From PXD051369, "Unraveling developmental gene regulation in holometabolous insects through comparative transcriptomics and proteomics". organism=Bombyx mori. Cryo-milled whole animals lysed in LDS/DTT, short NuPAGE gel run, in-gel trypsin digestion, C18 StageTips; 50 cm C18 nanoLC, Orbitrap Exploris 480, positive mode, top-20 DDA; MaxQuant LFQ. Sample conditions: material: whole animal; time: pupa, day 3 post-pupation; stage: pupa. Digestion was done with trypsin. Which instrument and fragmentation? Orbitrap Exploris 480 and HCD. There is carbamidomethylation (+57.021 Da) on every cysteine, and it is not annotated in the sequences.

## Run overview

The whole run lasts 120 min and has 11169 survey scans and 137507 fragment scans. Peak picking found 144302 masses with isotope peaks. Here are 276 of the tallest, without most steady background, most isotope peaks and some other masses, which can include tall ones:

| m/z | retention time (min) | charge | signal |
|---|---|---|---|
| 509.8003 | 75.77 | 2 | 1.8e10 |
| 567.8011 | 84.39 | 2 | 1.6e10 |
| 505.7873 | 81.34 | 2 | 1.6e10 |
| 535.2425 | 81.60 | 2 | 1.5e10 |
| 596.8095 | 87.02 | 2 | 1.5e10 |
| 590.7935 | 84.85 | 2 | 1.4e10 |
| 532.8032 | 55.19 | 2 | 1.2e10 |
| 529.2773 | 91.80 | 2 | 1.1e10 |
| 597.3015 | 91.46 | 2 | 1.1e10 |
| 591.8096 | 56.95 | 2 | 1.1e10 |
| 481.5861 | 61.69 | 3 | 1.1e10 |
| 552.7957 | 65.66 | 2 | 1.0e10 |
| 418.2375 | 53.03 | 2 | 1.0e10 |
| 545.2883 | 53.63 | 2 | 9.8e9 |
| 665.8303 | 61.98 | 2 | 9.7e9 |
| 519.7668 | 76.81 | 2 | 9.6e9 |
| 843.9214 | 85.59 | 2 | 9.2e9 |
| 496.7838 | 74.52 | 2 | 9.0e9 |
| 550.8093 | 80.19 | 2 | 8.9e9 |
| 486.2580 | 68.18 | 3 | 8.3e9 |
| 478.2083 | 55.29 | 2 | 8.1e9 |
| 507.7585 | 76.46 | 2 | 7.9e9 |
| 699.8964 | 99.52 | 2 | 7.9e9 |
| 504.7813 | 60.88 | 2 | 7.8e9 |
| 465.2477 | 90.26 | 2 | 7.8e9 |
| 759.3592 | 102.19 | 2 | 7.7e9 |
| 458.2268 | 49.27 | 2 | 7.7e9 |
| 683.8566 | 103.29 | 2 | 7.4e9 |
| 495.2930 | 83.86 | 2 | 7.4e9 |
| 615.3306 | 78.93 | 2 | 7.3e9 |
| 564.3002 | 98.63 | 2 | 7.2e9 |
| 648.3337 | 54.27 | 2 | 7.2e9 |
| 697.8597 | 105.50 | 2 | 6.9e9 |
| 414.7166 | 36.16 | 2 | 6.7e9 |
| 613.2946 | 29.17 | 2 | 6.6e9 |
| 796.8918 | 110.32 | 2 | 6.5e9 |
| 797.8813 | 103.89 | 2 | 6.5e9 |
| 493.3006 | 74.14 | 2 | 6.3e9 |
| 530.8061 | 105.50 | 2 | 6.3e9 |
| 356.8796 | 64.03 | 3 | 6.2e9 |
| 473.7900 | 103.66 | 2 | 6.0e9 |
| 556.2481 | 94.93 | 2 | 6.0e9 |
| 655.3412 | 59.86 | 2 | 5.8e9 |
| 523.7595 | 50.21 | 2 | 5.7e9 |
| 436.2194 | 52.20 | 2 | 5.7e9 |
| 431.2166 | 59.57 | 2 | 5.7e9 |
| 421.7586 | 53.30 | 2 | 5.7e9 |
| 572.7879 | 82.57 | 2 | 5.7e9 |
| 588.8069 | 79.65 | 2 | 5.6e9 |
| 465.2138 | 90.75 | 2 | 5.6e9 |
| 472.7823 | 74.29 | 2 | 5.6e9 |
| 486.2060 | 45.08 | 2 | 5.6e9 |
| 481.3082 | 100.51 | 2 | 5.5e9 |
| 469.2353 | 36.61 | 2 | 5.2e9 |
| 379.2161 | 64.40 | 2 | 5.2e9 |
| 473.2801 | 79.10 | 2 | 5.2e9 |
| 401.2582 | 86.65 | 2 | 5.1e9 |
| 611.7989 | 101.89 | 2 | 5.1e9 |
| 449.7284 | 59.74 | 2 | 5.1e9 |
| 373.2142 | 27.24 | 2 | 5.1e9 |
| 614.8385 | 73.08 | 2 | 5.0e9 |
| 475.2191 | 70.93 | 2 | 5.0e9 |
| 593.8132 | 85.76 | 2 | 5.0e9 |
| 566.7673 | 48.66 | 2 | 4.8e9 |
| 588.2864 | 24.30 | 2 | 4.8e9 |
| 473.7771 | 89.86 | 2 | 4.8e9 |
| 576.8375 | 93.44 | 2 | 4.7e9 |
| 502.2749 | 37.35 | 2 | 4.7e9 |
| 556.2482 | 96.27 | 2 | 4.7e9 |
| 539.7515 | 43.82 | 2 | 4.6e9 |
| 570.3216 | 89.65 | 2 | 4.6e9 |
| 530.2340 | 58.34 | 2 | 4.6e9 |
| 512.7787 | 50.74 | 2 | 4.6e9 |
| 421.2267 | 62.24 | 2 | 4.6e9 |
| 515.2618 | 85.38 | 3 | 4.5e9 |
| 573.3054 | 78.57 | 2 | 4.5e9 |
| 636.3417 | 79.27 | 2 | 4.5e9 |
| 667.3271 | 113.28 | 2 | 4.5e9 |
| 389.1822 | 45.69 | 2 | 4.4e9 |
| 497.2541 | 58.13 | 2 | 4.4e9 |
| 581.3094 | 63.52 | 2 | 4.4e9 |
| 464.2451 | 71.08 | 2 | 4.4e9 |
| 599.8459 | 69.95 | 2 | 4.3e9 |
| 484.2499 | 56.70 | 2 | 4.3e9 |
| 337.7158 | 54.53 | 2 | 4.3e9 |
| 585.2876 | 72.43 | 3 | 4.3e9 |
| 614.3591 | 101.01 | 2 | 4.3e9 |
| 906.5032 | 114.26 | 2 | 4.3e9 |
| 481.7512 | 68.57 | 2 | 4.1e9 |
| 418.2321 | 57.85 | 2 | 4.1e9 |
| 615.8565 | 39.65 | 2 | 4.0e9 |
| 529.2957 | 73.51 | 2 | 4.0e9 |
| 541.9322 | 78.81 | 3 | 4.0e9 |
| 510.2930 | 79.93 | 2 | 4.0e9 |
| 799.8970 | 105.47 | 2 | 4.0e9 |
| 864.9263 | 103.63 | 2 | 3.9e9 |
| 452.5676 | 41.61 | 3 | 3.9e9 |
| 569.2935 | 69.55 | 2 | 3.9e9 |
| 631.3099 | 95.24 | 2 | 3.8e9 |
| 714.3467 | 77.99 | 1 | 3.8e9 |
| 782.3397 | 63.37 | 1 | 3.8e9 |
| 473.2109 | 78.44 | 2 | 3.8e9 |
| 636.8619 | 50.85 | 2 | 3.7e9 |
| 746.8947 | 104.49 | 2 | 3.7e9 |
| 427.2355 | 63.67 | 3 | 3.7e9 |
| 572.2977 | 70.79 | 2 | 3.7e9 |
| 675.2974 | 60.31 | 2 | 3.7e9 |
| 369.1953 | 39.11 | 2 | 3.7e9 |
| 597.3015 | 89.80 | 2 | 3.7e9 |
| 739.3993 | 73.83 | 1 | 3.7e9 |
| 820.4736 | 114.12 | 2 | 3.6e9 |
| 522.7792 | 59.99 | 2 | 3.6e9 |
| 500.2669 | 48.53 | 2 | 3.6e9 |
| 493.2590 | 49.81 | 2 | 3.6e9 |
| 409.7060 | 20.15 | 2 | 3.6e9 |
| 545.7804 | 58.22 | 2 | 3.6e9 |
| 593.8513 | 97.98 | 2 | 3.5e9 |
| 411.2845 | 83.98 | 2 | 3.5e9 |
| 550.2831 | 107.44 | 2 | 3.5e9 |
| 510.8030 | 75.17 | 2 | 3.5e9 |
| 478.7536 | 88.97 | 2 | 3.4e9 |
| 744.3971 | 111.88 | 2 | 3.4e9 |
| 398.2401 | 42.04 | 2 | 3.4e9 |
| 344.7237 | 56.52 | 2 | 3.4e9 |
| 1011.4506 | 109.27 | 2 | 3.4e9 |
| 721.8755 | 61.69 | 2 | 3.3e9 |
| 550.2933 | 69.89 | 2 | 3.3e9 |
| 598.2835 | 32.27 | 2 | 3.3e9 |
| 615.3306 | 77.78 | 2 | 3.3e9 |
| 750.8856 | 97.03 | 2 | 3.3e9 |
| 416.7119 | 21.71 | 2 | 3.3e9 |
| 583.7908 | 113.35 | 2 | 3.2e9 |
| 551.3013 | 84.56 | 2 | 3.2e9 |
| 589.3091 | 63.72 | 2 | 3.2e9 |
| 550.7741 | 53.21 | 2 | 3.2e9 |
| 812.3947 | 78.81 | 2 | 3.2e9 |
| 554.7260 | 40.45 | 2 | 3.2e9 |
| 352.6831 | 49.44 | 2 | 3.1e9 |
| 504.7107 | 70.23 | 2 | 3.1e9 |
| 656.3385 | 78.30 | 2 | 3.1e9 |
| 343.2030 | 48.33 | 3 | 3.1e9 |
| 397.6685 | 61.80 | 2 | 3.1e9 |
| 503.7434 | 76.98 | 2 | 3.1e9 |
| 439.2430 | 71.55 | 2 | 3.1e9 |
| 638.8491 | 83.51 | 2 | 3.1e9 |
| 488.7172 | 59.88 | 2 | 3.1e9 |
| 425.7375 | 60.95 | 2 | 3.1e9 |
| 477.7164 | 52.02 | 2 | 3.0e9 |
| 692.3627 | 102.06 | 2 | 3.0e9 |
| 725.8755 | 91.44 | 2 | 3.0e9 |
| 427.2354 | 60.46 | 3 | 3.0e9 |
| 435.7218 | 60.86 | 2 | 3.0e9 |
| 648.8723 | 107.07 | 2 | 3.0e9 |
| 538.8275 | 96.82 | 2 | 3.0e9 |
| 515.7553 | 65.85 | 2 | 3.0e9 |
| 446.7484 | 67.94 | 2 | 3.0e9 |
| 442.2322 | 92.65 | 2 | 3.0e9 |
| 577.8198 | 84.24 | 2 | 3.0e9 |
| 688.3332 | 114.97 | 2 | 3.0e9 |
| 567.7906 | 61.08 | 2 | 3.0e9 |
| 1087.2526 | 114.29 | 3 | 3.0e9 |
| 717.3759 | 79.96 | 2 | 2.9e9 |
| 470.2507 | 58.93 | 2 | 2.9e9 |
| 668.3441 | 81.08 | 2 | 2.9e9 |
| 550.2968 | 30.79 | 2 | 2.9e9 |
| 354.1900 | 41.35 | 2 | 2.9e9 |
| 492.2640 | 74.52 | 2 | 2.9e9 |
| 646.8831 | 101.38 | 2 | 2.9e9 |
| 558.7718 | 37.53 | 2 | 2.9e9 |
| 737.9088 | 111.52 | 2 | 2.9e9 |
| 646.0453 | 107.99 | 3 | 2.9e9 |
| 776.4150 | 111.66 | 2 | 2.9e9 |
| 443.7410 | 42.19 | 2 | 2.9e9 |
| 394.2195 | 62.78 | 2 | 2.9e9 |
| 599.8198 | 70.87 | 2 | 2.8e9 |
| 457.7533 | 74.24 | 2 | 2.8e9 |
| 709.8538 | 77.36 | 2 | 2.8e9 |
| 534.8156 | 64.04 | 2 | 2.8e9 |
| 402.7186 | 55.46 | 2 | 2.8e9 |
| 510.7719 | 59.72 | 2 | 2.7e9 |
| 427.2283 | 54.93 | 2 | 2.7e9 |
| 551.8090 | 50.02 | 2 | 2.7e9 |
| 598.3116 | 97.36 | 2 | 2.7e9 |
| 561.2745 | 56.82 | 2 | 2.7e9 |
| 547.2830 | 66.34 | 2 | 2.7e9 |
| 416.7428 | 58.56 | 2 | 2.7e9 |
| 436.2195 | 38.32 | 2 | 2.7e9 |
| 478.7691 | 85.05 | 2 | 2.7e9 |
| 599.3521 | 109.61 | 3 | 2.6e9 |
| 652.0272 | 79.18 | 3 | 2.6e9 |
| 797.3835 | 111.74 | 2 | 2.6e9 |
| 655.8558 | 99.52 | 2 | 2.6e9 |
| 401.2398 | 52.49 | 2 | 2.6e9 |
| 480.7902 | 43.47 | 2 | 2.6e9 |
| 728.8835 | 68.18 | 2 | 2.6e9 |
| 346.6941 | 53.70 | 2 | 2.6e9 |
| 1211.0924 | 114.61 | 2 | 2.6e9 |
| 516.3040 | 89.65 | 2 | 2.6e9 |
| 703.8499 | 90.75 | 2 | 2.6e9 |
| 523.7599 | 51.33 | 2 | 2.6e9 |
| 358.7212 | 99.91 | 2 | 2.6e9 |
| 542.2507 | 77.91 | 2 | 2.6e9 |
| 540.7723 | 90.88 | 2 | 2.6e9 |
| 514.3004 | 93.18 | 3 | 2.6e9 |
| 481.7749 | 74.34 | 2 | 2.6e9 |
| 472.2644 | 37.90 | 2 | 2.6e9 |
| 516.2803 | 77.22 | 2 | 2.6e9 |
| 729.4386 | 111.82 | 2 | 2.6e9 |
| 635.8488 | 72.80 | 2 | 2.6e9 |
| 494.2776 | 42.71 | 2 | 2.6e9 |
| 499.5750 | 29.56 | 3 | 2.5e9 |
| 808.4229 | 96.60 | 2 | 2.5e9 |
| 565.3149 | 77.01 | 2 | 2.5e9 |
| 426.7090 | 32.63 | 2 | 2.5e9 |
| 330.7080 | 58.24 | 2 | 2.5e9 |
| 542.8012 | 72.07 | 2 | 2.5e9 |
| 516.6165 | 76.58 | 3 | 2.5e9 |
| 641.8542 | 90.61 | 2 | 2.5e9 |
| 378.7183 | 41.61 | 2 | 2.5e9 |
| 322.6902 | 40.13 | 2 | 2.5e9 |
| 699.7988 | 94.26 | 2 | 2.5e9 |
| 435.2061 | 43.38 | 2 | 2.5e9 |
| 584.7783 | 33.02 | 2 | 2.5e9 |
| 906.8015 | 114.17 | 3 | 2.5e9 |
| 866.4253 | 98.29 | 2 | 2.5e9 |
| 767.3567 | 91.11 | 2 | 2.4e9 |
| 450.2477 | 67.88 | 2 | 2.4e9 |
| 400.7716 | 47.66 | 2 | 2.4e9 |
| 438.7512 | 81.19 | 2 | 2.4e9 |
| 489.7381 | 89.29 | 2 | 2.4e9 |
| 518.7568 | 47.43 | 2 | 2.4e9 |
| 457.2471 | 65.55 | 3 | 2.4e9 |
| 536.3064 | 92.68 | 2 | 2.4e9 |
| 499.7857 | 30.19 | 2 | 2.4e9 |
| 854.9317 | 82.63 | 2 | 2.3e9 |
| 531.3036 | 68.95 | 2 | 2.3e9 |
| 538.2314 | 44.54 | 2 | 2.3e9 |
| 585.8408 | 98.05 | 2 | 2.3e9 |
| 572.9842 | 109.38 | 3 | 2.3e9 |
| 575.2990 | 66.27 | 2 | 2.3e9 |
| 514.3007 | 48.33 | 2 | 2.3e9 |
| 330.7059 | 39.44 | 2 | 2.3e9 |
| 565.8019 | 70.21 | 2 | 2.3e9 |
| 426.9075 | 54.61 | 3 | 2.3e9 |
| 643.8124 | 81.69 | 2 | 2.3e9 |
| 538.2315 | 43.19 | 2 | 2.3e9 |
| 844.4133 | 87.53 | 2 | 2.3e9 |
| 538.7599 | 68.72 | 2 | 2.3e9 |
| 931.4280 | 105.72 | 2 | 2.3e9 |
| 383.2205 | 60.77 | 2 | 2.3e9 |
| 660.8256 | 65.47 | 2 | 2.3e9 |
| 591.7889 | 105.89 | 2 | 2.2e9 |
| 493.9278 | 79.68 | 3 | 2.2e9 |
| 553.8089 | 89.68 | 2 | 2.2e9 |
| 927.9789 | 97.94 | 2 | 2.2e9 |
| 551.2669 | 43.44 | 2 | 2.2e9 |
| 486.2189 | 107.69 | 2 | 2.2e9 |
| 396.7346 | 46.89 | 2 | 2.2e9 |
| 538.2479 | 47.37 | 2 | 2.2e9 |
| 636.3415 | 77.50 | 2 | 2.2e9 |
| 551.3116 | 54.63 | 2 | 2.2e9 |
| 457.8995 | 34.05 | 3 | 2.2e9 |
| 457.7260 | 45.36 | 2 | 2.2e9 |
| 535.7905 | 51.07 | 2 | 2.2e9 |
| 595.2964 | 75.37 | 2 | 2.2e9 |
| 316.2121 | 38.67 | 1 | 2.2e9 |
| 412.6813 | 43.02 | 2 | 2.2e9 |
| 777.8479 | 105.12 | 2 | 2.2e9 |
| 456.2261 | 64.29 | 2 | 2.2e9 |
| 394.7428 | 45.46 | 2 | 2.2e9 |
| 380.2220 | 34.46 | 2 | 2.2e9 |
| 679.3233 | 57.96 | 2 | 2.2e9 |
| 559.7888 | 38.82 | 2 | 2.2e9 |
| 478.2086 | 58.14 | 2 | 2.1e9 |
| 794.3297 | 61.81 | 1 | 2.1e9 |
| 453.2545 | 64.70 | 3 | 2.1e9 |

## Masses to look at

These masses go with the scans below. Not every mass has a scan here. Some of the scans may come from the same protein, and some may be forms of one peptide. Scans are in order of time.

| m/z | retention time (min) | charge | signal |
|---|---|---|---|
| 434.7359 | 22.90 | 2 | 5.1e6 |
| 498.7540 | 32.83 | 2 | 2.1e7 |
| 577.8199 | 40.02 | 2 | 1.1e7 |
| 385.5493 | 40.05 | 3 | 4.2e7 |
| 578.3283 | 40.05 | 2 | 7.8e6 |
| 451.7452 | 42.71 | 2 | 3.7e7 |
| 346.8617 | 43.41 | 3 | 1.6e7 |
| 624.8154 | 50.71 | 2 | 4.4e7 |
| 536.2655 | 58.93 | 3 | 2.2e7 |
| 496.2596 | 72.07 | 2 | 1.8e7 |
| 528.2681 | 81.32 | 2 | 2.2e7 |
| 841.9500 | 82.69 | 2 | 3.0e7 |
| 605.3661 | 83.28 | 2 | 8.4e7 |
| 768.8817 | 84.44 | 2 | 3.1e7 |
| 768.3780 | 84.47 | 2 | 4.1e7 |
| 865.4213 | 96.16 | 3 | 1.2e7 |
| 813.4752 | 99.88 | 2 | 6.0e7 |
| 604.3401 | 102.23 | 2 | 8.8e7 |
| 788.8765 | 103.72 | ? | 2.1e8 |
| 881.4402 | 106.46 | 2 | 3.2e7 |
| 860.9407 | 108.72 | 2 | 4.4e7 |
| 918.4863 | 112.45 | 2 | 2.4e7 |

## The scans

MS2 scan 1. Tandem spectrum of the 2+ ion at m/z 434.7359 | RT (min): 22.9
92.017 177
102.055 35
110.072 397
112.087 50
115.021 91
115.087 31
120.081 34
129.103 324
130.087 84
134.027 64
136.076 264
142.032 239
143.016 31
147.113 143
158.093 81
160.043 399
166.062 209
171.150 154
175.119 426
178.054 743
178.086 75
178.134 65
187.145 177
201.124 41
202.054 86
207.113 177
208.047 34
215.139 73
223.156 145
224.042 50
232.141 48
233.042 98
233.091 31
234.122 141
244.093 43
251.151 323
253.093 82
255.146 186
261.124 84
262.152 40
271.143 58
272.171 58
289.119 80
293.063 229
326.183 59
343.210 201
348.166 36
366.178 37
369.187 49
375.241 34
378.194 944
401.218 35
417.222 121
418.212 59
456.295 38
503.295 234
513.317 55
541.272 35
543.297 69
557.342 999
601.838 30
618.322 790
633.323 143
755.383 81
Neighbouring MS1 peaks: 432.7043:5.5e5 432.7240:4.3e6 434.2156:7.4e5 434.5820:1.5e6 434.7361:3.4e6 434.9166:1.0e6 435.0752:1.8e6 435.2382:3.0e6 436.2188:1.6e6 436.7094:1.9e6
Candidate sequences: {"LHDQLSR": "confident, 99%"}
Assignments:
mz,ion
110.07,immonium H
112.09,immonium R-NH3
158.09,y1-NH3
175.12,y1
223.16,a2
251.15,b2
262.15,y2
348.17,b3-H2O
366.18,b3
369.19,y6-H2O++
378.19,y6++
503.30,y4
618.32,y5
755.38,y6

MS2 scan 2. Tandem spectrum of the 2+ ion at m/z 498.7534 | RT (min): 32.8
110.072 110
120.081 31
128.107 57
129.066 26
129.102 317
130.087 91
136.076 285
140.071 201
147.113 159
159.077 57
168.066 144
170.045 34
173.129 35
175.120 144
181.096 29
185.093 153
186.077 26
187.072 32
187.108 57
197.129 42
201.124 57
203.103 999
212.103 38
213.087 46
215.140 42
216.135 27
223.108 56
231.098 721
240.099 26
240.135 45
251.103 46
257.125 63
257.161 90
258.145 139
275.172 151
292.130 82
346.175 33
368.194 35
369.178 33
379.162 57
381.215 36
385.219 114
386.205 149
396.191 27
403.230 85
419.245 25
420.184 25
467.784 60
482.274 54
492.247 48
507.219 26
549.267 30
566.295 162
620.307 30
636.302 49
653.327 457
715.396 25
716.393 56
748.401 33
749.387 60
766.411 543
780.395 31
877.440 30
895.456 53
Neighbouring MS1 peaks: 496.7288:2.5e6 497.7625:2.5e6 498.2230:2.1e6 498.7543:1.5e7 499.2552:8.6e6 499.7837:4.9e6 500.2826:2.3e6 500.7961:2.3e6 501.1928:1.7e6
Candidate sequences: {"TELSYQQK": "confident, 99%"}
Assignments:
mz,ion
129.10,y1-H2O
130.09,y1-NH3
136.08,immonium Y
147.11,y1
173.13,int LS-CO
201.12,int LS
203.10,a2
213.09,b2-H2O
223.11,int SY-CO
231.10,b2
251.10,int SY
257.13,int QQ
257.16,y2-H2O
258.15,y2-NH3
275.17,y2
292.13,int YQ
379.16,int SYQ
385.22,y3-H2O
386.21,y3-NH3
403.23,y3
492.25,int LSYQ
507.22,int SYQQ
549.27,y4-NH3
566.30,y4
636.30,y5-NH3
653.33,y5
748.40,y6-H2O
749.39,y6-NH3
766.41,y6
877.44,y7-H2O
895.46,y7

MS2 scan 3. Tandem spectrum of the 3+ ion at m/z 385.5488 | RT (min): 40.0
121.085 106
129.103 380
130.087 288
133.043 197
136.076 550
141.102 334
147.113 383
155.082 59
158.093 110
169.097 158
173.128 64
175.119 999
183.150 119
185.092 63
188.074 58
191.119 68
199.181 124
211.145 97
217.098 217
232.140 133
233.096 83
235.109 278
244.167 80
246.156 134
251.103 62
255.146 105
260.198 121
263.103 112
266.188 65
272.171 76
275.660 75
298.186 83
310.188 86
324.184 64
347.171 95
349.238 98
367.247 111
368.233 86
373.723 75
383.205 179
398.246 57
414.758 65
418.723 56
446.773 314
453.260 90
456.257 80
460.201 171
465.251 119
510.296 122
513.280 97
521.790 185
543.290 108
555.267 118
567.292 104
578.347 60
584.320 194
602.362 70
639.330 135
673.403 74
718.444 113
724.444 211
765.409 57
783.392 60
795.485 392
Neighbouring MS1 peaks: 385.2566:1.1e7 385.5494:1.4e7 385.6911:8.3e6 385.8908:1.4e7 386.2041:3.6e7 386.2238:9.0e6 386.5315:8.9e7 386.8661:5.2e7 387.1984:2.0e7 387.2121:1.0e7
Candidate sequences: {"FDPAQRPPVK": "fairly confident, 90%"}
Assignments:
mz,ion
129.10,y1-H2O
130.09,y1-NH3
147.11,y1
235.11,a2
263.10,b2
298.19,y8+++
398.25,y7++
446.77,y8++
453.26,int PAQR
724.44,y6
795.49,y7

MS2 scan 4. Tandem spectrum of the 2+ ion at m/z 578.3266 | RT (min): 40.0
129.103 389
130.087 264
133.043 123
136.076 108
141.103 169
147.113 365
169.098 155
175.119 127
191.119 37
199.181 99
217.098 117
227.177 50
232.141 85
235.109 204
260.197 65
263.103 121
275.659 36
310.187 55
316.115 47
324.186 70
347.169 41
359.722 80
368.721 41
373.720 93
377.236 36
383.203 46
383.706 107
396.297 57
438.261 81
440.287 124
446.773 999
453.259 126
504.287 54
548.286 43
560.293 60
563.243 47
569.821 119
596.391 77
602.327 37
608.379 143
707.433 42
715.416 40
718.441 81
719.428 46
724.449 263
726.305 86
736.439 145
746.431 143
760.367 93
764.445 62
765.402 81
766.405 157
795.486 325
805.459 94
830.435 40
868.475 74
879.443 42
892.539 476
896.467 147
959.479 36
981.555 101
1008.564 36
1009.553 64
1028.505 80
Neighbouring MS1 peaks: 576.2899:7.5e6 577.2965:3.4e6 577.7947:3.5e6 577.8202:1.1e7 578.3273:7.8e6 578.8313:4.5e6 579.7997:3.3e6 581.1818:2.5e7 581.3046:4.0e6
Candidate sequences: {"FDPAQRPPVK as its M+1 isotope": "fairly confident, 90%"}
Assignments:
mz,ion
129.10,y1-H2O
130.09,y1-NH3
141.10,int PA-CO
147.11,y1
169.10,int PA
235.11,a2
263.10,b2
438.26,y8-NH3++
440.29,y4
446.77,y8++
453.26,int PAQR
504.29,y9++
596.39,y5
724.45,y6
795.49,y7
892.54,y8

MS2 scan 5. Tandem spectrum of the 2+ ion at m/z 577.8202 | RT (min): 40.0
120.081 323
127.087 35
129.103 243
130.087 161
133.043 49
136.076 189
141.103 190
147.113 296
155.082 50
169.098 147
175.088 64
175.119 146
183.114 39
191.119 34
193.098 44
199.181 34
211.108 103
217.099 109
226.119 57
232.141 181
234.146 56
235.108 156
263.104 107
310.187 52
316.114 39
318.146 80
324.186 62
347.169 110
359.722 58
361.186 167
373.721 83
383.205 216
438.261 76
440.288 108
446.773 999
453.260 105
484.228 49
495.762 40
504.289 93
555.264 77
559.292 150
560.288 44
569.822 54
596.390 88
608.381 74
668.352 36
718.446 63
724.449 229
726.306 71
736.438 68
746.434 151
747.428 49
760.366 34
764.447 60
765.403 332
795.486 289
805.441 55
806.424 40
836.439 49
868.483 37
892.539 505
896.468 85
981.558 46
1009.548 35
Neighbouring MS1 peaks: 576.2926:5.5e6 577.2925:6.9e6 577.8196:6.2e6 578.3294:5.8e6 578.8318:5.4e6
The same neutral mass as scan 3, in a different charge state and at about the same time. Recurring here: scan 3's b2, y1, y6, y7 and y8++.
Candidate sequences: {"FDPAQRPPVK": "confident, 99%"}
Assignments:
mz,ion
120.08,immonium F
129.10,y1-H2O
130.09,y1-NH3
141.10,int PA-CO
147.11,y1
169.10,int PA
235.11,a2
263.10,b2
438.26,y8-NH3++
440.29,y4
446.77,y8++
453.26,int PAQR
495.76,b9-H2O++
504.29,y9++
596.39,y5
724.45,y6
795.49,y7
892.54,y8

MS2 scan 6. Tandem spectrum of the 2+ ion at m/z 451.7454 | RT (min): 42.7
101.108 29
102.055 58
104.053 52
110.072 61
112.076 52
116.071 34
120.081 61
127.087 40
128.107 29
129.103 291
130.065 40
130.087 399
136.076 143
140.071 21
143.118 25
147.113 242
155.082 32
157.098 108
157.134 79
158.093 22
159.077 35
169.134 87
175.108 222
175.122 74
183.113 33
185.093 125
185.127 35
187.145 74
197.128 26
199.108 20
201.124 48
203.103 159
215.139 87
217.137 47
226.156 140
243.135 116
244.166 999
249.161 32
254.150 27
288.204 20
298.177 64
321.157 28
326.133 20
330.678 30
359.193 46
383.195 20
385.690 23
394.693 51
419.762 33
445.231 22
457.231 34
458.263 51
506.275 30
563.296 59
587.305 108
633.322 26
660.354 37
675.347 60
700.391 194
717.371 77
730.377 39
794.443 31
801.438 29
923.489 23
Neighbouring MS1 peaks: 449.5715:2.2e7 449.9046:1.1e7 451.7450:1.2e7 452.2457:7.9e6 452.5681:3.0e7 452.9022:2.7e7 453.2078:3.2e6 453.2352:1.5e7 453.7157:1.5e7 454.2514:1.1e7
Candidate sequences: {"TTLEVDPK": "confident, 99%"}
Assignments:
mz,ion
101.11,immonium K
102.06,immonium E
129.10,y1-H2O
130.09,y1-NH3
147.11,y1
175.11,a2
185.09,b2-H2O
187.15,int TL-CO
197.13,int TL-H2O
203.10,b2
215.14,int TL
226.16,y2-H2O
243.14,int LE
244.17,y2
298.18,b3-H2O
359.19,y3
445.23,b4
457.23,int LEVD
458.26,y4
587.31,y5
700.39,y6
801.44,y7

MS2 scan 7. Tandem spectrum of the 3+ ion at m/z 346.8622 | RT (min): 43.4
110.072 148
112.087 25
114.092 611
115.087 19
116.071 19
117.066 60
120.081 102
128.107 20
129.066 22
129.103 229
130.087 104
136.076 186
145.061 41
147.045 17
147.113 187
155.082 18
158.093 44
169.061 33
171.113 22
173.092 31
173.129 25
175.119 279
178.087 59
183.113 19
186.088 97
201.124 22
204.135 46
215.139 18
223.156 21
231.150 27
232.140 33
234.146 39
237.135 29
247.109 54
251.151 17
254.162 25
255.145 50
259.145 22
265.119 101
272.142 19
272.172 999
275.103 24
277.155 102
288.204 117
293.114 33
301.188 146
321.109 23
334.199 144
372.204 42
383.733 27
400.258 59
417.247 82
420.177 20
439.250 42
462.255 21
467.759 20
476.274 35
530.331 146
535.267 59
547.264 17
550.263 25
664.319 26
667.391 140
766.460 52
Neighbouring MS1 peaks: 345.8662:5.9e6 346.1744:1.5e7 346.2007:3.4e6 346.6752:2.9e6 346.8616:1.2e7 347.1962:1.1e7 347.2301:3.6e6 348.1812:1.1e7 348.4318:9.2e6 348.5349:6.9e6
Candidate sequences: {"SGQVHIEIR": "confident, 99%"}
Assignments:
mz,ion
110.07,immonium H
112.09,immonium R-NH3
117.07,a2
145.06,b2
158.09,y1-NH3
175.12,y1
288.20,y2
334.20,y5++
383.73,y6++
417.25,y3
439.25,y7-NH3++
467.76,y8-NH3++
476.27,y8++
530.33,y4
667.39,y5
766.46,y6

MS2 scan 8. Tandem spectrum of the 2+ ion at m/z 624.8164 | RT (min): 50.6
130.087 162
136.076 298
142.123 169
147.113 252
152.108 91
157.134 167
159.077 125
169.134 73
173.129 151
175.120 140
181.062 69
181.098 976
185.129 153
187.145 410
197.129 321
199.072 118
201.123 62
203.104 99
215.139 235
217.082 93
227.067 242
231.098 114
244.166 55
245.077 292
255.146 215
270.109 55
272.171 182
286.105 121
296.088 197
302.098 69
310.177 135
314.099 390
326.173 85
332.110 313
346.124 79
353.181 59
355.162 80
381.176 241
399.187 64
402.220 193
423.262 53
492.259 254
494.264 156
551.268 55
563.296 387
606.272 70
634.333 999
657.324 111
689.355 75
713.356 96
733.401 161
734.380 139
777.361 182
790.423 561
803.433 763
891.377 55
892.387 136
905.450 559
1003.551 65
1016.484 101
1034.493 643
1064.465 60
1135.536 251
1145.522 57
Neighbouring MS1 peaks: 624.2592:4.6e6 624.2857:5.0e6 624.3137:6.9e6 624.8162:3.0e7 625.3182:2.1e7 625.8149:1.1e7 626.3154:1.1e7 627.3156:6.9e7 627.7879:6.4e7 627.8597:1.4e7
Candidate sequences: {"LTEDGVAAGYPR": "confident, 99%"}
Assignments:
mz,ion
136.08,immonium Y
175.12,y1
187.15,a2
197.13,b2-H2O
203.10,int TE-CO
215.14,b2
217.08,int ED-CO
227.07,int ED-H2O
231.10,int TE
245.08,int ED
255.15,y2-NH3
272.17,y2
302.10,int EDG
326.17,b3-H2O
346.12,int TED
492.26,y4
563.30,y5
634.33,y6
733.40,y7
790.42,y8
905.45,y9
1016.48,y10-H2O
1034.49,y10
1135.54,y11

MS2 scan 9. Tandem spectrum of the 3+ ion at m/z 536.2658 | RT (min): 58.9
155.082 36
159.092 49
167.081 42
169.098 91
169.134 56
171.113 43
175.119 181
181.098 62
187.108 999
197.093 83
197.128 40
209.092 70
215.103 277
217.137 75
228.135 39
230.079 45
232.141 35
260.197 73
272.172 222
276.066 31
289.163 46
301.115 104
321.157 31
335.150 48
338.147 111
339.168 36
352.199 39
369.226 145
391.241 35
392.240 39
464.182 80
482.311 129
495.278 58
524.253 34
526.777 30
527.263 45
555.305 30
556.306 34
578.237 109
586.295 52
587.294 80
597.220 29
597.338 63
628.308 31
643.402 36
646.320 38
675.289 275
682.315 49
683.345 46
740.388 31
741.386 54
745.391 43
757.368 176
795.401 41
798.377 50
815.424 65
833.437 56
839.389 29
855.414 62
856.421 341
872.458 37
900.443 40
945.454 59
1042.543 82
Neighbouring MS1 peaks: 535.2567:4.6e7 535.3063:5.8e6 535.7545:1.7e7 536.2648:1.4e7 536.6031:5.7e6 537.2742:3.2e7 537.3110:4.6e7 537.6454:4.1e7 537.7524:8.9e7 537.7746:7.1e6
Candidate sequences: {"MLIHPPGSVPNECR": "fairly confident, 90%"}
Assignments:
mz,ion
175.12,y1
217.14,a2
335.15,y2
338.15,y5++
495.28,b4
578.24,y4
628.31,b12-NH3++
675.29,y5
815.42,b8-H2O
833.44,b8

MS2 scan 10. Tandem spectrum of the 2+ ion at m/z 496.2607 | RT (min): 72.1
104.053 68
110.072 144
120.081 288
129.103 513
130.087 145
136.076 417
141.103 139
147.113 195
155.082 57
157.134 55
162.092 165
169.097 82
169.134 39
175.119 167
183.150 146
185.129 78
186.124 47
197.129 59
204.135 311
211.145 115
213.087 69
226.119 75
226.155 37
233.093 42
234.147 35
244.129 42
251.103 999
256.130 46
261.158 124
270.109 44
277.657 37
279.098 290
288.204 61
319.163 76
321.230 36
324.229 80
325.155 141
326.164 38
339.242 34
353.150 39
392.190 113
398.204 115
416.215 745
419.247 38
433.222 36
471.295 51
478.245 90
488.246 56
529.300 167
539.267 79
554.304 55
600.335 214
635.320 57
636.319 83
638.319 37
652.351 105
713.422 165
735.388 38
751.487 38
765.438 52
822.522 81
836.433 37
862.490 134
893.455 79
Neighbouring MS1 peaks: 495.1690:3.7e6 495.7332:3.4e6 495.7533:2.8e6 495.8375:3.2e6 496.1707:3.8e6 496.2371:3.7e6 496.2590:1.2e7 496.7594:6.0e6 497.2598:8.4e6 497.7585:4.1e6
Candidate sequences: {"DYLALPDGK": "confident, 99%"}
Assignments:
mz,ion
129.10,y1-H2O
130.09,y1-NH3
136.08,immonium Y
147.11,y1
157.13,int LA-CO
183.15,int LP-CO
185.13,int LA
186.12,y2-H2O
204.14,y2
211.15,int LP
213.09,int PD
251.10,a2
270.11,int PDG
279.10,b2
319.16,y3
398.20,y4-H2O
416.22,y4
529.30,y5
600.34,y6
713.42,y7

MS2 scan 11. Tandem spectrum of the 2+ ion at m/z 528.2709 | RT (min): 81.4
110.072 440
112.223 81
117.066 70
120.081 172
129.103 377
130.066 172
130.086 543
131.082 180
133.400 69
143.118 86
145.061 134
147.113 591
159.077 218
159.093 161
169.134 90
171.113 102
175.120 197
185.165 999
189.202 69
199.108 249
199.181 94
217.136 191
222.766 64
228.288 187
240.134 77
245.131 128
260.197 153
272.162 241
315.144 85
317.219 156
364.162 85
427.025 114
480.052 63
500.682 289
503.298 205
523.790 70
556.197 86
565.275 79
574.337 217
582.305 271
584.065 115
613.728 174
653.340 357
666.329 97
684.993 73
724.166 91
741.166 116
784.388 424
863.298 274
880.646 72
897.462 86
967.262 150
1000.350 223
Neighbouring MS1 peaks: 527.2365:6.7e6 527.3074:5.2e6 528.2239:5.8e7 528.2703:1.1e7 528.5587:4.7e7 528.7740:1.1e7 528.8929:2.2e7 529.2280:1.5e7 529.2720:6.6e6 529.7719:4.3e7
Candidate sequences: {"SALMAPFYR": "confident, 99%"}
Assignments:
mz,ion
120.08,immonium F
131.08,a2
159.08,b2
175.12,y1
272.16,b3
565.28,y4-NH3
582.31,y4
653.34,y5
784.39,y6
897.46,y7

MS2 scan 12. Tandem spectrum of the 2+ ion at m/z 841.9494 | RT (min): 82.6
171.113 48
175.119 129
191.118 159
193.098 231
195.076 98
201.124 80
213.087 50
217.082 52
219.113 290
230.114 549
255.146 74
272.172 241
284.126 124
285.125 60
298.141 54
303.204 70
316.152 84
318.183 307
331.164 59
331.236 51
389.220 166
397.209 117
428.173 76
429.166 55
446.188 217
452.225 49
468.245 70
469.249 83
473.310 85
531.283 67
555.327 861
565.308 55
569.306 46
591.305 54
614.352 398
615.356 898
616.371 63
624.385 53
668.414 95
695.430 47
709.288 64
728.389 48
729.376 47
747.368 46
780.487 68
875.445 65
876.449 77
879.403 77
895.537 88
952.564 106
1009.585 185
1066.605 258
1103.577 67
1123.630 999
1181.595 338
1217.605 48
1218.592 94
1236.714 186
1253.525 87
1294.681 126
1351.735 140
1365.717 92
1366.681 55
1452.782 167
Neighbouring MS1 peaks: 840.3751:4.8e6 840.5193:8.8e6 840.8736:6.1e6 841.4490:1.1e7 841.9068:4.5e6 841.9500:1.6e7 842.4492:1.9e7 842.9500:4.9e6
Candidate sequences: {"TQTDIGGGGGGLIPSVPR as its M+1 isotope": "confident, 99%"}
Assignments:
mz,ion
171.11,int IG
175.12,y1
213.09,b2-NH3
217.08,int TD
230.11,b2
255.15,y2-NH3
272.17,y2
331.16,b3
428.17,b4-H2O
429.17,b4-NH3
446.19,b4
555.33,y5
668.41,y6
895.54,y9
952.56,y10
1009.59,y11
1066.61,y12
1123.63,y13
1236.71,y14
1351.74,y15
1452.78,y16

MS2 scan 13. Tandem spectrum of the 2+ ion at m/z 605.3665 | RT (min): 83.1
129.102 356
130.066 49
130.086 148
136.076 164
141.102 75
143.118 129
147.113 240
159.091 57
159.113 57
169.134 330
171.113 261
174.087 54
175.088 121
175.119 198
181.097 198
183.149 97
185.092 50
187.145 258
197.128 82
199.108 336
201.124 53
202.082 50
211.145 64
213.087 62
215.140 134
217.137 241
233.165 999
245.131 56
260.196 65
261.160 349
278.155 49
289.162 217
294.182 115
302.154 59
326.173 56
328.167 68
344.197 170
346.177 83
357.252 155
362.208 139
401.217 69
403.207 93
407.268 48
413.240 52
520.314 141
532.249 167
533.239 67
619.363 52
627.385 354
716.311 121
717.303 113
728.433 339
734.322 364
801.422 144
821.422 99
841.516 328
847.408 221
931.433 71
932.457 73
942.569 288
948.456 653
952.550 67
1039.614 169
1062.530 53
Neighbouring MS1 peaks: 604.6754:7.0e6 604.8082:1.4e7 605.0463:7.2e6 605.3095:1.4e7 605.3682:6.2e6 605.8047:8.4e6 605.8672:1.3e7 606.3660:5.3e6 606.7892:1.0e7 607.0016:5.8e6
Candidate sequences: {"VAPTITPELIR": "confident, 99%"}
Assignments:
mz,ion
143.12,a2
171.11,b2
175.12,y1
413.24,int PTIT
520.31,y9++
627.39,y5
728.43,y6
841.52,y7
942.57,y8
1039.61,y9

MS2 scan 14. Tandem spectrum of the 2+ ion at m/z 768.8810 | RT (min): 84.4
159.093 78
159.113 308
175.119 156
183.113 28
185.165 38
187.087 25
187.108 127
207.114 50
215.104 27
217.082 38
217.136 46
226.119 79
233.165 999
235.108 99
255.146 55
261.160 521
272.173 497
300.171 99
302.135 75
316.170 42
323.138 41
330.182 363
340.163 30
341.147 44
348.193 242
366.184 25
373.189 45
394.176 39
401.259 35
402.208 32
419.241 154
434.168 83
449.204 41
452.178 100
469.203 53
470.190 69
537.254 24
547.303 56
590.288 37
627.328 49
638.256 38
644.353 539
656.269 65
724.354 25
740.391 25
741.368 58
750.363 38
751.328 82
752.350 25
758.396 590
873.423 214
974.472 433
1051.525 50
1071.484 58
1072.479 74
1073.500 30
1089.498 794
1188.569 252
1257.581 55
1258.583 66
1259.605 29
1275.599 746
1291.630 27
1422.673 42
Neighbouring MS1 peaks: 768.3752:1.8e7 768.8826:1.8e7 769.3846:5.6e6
Candidate sequences: {"LFSVDTDNPQFPR as its M+1 isotope": "confident, 99%"}
Assignments:
mz,ion
159.11,int SV-CO
175.12,y1
187.11,int SV
207.11,int FS-CO
215.10,int VD
217.08,int DT
226.12,int PQ
233.17,a2
235.11,int FS
255.15,y2-NH3
261.16,b2
272.17,y2
302.14,int SVD
330.18,b3-H2O
340.16,int NPQ
348.19,b3
373.19,int PQF
419.24,y3
449.20,int FSVD
547.30,y4
627.33,y5-NH3
644.35,y5
741.37,y6-NH3
758.40,y6
873.42,y7
974.47,y8
1071.48,y9-H2O
1072.48,y9-NH3
1089.50,y9
1188.57,y10
1257.58,y11-H2O
1258.58,y11-NH3
1275.60,y11
1422.67,y12

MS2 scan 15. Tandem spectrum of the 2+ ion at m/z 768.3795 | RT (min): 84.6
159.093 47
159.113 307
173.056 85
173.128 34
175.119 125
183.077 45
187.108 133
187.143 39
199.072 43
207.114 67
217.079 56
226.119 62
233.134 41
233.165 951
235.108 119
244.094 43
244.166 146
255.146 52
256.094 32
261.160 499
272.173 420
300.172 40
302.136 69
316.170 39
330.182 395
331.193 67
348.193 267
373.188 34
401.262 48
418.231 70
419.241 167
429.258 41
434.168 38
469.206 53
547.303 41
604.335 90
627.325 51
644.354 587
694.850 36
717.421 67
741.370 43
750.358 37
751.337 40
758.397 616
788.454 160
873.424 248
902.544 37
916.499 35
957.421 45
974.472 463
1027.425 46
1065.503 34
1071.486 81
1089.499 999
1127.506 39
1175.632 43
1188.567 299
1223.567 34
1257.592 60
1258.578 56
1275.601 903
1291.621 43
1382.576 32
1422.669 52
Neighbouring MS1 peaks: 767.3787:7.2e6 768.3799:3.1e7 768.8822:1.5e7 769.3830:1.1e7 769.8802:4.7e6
Candidate sequences: {"LFSVDTDNPQFPR": "confident, 99%"}
Assignments:
mz,ion
159.11,int SV-CO
175.12,y1
187.11,int SV
207.11,int FS-CO
226.12,int PQ
233.17,a2
235.11,int FS
255.15,y2-NH3
261.16,b2
272.17,y2
302.14,int SVD
330.18,b3-H2O
348.19,b3
373.19,int PQF
419.24,y3
547.30,y4
627.33,y5-NH3
644.35,y5
741.37,y6-NH3
758.40,y6
873.42,y7
974.47,y8
1071.49,y9-H2O
1089.50,y9
1188.57,y10
1257.59,y11-H2O
1258.58,y11-NH3
1275.60,y11
1422.67,y12

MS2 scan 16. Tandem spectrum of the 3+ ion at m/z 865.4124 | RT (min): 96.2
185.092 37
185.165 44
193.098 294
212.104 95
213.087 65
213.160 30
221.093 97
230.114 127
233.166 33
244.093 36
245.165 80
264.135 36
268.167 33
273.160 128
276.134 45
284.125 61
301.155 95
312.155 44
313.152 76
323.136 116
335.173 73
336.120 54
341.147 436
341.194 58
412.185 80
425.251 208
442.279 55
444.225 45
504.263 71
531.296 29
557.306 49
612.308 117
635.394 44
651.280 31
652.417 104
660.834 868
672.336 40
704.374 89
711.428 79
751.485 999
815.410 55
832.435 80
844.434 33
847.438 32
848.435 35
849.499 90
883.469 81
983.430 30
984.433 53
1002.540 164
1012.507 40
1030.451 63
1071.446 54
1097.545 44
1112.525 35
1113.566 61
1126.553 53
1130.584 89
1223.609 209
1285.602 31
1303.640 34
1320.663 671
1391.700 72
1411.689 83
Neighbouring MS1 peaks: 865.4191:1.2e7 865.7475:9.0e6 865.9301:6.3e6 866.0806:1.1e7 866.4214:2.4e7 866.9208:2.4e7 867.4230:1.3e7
Candidate sequences: {"GYDPAFQLDQDDVQGIQSLYGHK": "fairly confident, 90%"}
Assignments:
mz,ion
193.10,a2
221.09,b2
336.12,b3
341.19,y3
504.26,y4
651.28,b6
704.37,y6
815.41,y7-NH3
832.44,y7
1002.54,y9
1113.57,y10-NH3

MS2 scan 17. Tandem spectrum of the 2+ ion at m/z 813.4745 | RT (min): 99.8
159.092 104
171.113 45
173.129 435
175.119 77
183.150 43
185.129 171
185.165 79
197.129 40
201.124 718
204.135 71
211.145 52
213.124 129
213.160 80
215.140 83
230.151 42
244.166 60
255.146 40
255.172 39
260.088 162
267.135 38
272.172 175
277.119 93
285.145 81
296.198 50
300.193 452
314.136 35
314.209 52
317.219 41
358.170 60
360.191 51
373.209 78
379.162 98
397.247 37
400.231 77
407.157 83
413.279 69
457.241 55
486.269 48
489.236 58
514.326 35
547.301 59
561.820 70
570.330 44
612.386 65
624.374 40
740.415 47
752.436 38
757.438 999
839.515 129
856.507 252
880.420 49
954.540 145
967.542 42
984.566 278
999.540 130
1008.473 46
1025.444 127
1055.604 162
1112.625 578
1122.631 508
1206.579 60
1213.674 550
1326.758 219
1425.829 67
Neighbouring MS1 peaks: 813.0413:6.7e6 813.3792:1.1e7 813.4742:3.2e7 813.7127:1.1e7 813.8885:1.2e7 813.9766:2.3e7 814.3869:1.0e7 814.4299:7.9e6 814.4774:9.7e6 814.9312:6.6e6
Candidate sequences: {"TVVLTGAQVPIFQPR": "confident, 99%"}
Assignments:
mz,ion
173.13,a2
175.12,y1
183.15,int PI-CO
185.17,int VL-CO
197.13,int VP
201.12,b2
211.15,int PI
213.16,int VL
215.14,int LT
255.15,y2-NH3
272.17,y2
296.20,int VLT-H2O
300.19,b3
314.21,int VLT
358.17,int TGAQ
400.23,y3
413.28,b4
514.33,b5
547.30,y4
624.37,b7-H2O
740.42,y6-NH3
752.44,b8-H2O
757.44,y6
856.51,y7
967.54,y8-NH3
984.57,y8
1055.60,y9
1112.63,y10
1213.67,y11
1326.76,y12
1425.83,y13

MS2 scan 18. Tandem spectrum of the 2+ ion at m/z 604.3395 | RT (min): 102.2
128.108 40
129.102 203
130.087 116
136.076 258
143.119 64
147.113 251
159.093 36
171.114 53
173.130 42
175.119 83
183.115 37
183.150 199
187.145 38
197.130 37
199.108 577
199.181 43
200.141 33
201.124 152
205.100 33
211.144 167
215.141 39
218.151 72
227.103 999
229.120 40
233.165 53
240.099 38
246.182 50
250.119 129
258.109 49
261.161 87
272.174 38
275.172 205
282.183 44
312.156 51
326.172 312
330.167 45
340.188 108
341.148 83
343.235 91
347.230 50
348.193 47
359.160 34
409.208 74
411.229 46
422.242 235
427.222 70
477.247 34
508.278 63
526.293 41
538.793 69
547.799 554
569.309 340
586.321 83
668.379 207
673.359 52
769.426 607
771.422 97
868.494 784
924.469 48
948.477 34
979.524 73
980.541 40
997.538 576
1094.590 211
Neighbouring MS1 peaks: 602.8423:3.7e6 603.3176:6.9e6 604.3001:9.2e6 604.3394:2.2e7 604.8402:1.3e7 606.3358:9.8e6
Candidate sequences: {"IPEVTVFFGAK": "confident, 99%"}
Assignments:
mz,ion
129.10,y1-H2O
130.09,y1-NH3
147.11,y1
183.15,a2
199.11,int PE-CO
200.14,y2-H2O
201.12,y2-NH3
205.10,int FG
211.14,b2
218.15,y2
227.10,int PE
229.12,int EV
275.17,y3
312.16,int EVT-H2O
326.17,int PEV
330.17,int EVT
340.19,b3
348.19,int TVF
422.24,y4
427.22,int PEVT
526.29,int PEVTV
538.79,y10-H2O++
547.80,y10++
569.31,y5
668.38,y6
673.36,int PEVTVF
769.43,y7
868.49,y8
979.52,y9-H2O
997.54,y9
1094.59,y10

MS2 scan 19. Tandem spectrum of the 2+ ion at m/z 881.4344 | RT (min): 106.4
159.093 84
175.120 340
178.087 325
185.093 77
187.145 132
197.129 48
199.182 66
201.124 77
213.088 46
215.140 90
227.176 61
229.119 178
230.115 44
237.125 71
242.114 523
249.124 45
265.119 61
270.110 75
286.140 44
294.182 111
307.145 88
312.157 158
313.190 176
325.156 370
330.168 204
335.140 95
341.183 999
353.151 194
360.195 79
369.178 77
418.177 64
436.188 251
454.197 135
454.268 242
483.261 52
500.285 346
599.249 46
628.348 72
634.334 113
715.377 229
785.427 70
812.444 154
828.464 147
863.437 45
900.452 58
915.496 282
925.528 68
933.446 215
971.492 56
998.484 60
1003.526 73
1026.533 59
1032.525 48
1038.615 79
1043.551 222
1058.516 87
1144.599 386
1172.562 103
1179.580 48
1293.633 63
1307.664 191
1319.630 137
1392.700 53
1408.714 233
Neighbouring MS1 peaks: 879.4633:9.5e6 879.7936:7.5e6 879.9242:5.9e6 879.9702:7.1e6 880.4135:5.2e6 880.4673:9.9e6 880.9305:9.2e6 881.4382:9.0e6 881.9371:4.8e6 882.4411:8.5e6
Candidate sequences: {"IDTIFNSADGSTFVFK": "fairly confident, 90%"}
Assignments:
mz,ion
201.12,a2
229.12,b2
294.18,y2
312.16,b3-H2O
330.17,b3
785.43,y7
900.45,y8
971.49,y9
1058.52,y10
1172.56,y11
1319.63,y12

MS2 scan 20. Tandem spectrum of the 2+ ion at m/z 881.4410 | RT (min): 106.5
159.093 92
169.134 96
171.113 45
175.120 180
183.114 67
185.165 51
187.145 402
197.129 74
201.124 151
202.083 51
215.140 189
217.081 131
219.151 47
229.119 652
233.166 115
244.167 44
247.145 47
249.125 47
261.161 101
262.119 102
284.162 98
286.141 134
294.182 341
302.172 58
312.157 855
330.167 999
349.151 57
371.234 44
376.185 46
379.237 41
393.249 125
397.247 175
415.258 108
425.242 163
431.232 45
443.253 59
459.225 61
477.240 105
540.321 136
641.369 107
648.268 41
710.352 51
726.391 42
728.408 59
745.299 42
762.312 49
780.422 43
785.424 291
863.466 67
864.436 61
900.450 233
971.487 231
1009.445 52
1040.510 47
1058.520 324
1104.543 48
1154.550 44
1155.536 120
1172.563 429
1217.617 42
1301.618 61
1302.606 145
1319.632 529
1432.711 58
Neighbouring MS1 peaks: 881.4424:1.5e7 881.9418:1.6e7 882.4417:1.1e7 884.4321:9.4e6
The same precursor as scan 19 and at about the same time. The peaks in common include that scan's b3, y2, y7, y8, y9, y10, y11 and y12.
Candidate sequences: {"IDTIFNSADGSTFVFK": "confident, 99%"}
Assignments:
mz,ion
187.15,int TI-CO
197.13,int TI-H2O
201.12,a2
202.08,int NS
215.14,int TI
217.08,int DT
219.15,int FV-CO
229.12,b2
233.17,int IF-CO
247.15,int FV
249.13,int TF
261.16,int IF
262.12,int FN
294.18,y2
302.17,a3
312.16,b3-H2O
330.17,b3
349.15,int FNS
393.25,y3
415.26,a4
425.24,b4-H2O
443.25,b4
477.24,y9-H2O++
540.32,y4
641.37,y5
785.42,y7
900.45,y8
971.49,y9
1040.51,y10-H2O
1058.52,y10
1154.55,y11-H2O
1155.54,y11-NH3
1172.56,y11
1301.62,y12-H2O
1302.61,y12-NH3
1319.63,y12
1432.71,y13

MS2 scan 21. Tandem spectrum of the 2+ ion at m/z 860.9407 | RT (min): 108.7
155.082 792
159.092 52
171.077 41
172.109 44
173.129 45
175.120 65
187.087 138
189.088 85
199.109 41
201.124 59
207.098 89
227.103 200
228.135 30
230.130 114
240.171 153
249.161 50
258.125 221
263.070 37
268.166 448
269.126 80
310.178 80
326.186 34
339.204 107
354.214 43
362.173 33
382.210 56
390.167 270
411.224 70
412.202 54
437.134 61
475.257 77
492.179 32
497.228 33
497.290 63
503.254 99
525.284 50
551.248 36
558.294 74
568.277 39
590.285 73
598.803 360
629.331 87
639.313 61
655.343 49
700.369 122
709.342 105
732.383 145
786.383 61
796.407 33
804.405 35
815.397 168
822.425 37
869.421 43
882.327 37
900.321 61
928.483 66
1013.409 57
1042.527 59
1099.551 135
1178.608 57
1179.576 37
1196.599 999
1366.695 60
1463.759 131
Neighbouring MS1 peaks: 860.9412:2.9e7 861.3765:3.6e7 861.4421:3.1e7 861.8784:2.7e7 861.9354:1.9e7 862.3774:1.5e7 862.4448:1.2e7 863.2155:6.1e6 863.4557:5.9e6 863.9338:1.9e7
Candidate sequences: {"AWPGLPGNIDAAFTYK": "confident, 99%"}
Assignments:
mz,ion
155.08,int PG
159.09,immonium W
228.14,int NI
230.13,a2
258.13,b2
268.17,int PGL
269.13,int PGN
310.18,y2
382.21,int LPGN
411.22,y3
412.20,b4
497.29,a5
525.28,b5
558.29,y4
568.28,int PGNIDA
590.29,y11-NH3++
598.80,y11++
629.33,y5
655.34,y12++
700.37,y6
732.38,y14++
815.40,y7
928.48,y8
1042.53,y9
1099.55,y10
1179.58,y11-NH3
1196.60,y11
1366.70,y13
1463.76,y14

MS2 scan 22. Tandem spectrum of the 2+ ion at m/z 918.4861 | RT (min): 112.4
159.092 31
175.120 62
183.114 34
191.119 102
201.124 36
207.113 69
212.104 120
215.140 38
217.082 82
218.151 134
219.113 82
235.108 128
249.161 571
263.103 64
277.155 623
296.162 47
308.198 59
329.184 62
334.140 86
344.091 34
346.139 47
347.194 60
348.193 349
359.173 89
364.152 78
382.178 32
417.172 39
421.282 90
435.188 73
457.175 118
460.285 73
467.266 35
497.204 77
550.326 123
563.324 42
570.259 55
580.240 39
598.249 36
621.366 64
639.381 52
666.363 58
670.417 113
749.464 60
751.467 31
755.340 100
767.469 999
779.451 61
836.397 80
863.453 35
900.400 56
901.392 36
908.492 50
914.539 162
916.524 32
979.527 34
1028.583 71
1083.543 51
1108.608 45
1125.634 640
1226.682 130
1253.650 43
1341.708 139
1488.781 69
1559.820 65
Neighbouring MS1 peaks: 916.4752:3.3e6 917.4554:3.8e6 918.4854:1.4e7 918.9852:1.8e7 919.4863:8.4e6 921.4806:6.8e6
Candidate sequences: {"IYAFDTPNFPPLLEAK": "confident, 99%"}
Assignments:
mz,ion
191.12,int AF-CO
201.12,y2-NH3
207.11,int YA-CO
212.10,int PN
217.08,int DT
218.15,y2
219.11,int AF
235.11,int YA
249.16,a2
263.10,int FD
277.16,b2
308.20,int PPL
329.18,y3-H2O
334.14,int AFD
346.14,int FDT-H2O
347.19,y3
348.19,b3
359.17,int PNF
364.15,int FDT
382.18,int YAF
421.28,int PPLL
435.19,int AFDT
497.20,int YAFD
550.33,int PPLLE
563.32,y10++
621.37,int PPLLEA
666.36,int PNFPPL
670.42,y6
749.46,y7-H2O
767.47,y7
914.54,y8
1028.58,y9
1108.61,y10-NH3
1125.63,y10
1226.68,y11
1341.71,y12
1488.78,y13
1559.82,y14

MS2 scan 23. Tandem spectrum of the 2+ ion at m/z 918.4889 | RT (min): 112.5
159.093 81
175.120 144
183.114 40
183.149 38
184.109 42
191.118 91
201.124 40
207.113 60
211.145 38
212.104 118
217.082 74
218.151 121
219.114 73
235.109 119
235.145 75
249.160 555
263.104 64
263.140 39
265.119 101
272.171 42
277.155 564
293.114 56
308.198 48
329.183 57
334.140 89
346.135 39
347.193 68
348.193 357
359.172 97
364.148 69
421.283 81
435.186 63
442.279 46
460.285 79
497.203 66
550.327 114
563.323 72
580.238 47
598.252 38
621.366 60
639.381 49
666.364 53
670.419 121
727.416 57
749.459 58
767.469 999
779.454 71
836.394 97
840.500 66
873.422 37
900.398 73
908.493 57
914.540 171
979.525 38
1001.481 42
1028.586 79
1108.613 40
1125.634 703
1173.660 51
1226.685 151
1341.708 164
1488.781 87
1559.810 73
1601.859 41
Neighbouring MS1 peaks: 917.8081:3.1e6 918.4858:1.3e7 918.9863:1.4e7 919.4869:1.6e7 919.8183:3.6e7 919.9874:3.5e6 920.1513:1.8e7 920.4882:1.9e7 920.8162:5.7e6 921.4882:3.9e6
Same precursor as scan 22 and at about the same time. Recurring here: that scan's y8, y9, y10, y10++, y11, y12, y13 and y14.
Candidate sequences: {"IYAFDTPNFPPLLEAK": "fairly confident, 90%"}
Assignments:
mz,ion
183.15,int PL-CO
184.11,int PN-CO
191.12,int AF-CO
201.12,y2-NH3
207.11,int YA-CO
211.15,int PL
212.10,int PN
217.08,int DT
218.15,y2
219.11,int AF
235.11,int YA
249.16,a2
263.10,int FD
277.16,b2
308.20,int PPL
329.18,y3-H2O
334.14,int AFD
347.19,y3
348.19,b3
359.17,int PNF
421.28,int PPLL
435.19,int AFDT
497.20,int YAFD
550.33,int PPLLE
563.32,y10++
621.37,int PPLLEA
666.36,int PNFPPL
670.42,y6
749.46,y7-H2O
767.47,y7
914.54,y8
1028.59,y9
1108.61,y10-NH3
1125.63,y10
1226.69,y11
1341.71,y12
1488.78,y13
1559.81,y14

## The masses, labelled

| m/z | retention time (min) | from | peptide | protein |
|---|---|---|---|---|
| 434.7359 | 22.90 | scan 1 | LHDQLSR | asparaginase (A0A8R1WP55) |
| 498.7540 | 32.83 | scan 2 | TELSYQQK | asparaginase (A0A8R1WP55) |
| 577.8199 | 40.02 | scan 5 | FDPAQRPPVK | Peptidase metallopeptidase domain-containing protein (A0A8R2G916) |
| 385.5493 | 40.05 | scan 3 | FDPAQRPPVK | Peptidase metallopeptidase domain-containing protein (A0A8R2G916) |
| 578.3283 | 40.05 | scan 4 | FDPAQRPPVK as its M+1 isotope | Peptidase metallopeptidase domain-containing protein (A0A8R2G916) |
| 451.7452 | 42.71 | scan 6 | TTLEVDPK | asparaginase (A0A8R1WP55) |
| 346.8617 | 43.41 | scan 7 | SGQVHIEIR | Peptidase metallopeptidase domain-containing protein (A0A8R2G916) |
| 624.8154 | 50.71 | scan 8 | LTEDGVAAGYPR | Peptidase metallopeptidase domain-containing protein (A0A8R2G916) |
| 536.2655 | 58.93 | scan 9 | MLIHPPGSVPNECR | asparaginase (A0A8R1WP55) |
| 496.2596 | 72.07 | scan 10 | DYLALPDGK | asparaginase (A0A8R1WP55) |
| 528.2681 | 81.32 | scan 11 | SALMAPFYR | Peptidase metallopeptidase domain-containing protein (A0A8R2G916) |
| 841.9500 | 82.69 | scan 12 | TQTDIGGGGGGLIPSVPR as its M+1 isotope | Peptidase metallopeptidase domain-containing protein (A0A8R2G916) |
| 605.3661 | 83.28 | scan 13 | VAPTITPELIR | asparaginase (A0A8R1WP55) |
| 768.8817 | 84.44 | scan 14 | LFSVDTDNPQFPR as its M+1 isotope | Peptidase metallopeptidase domain-containing protein (A0A8R2G916) |
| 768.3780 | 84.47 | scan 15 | LFSVDTDNPQFPR | Peptidase metallopeptidase domain-containing protein (A0A8R2G916) |
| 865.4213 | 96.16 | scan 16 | GYDPAFQLDQDDVQGIQSLYGHK | Peptidase metallopeptidase domain-containing protein (A0A8R2G916) |
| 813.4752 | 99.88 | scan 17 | TVVLTGAQVPIFQPR | asparaginase (A0A8R1WP55) |
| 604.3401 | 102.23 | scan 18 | IPEVTVFFGAK | asparaginase (A0A8R1WP55) |
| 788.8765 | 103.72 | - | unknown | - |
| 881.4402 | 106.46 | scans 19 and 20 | IDTIFNSADGSTFVFK | Peptidase metallopeptidase domain-containing protein (A0A8R2G916) |
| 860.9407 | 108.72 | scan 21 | AWPGLPGNIDAAFTYK | Peptidase metallopeptidase domain-containing protein (A0A8R2G916) |
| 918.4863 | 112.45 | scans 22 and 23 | IYAFDTPNFPPLLEAK | asparaginase (A0A8R1WP55) |

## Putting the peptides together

- Scans 1, 2, 6, 9, 10, 13, 17, 18, 22 and 23: 9 peptides of asparaginase (A0A8R1WP55). These scans cover residues 59-67, 137-151, 170-180, 195-239, 246-256 and 346-353 of its 372 residues.
- Scans 3, 4, 5, 7, 8, 11, 12, 14, 15, 16, 19, 20 and 21: 9 peptides of Peptidase metallopeptidase domain-containing protein (100144547, A0A8R2G916). These scans cover residues 180-188, 277-326, 345-360, 367-378, 383-398, 460-469 and 512-524 of its 600 residues.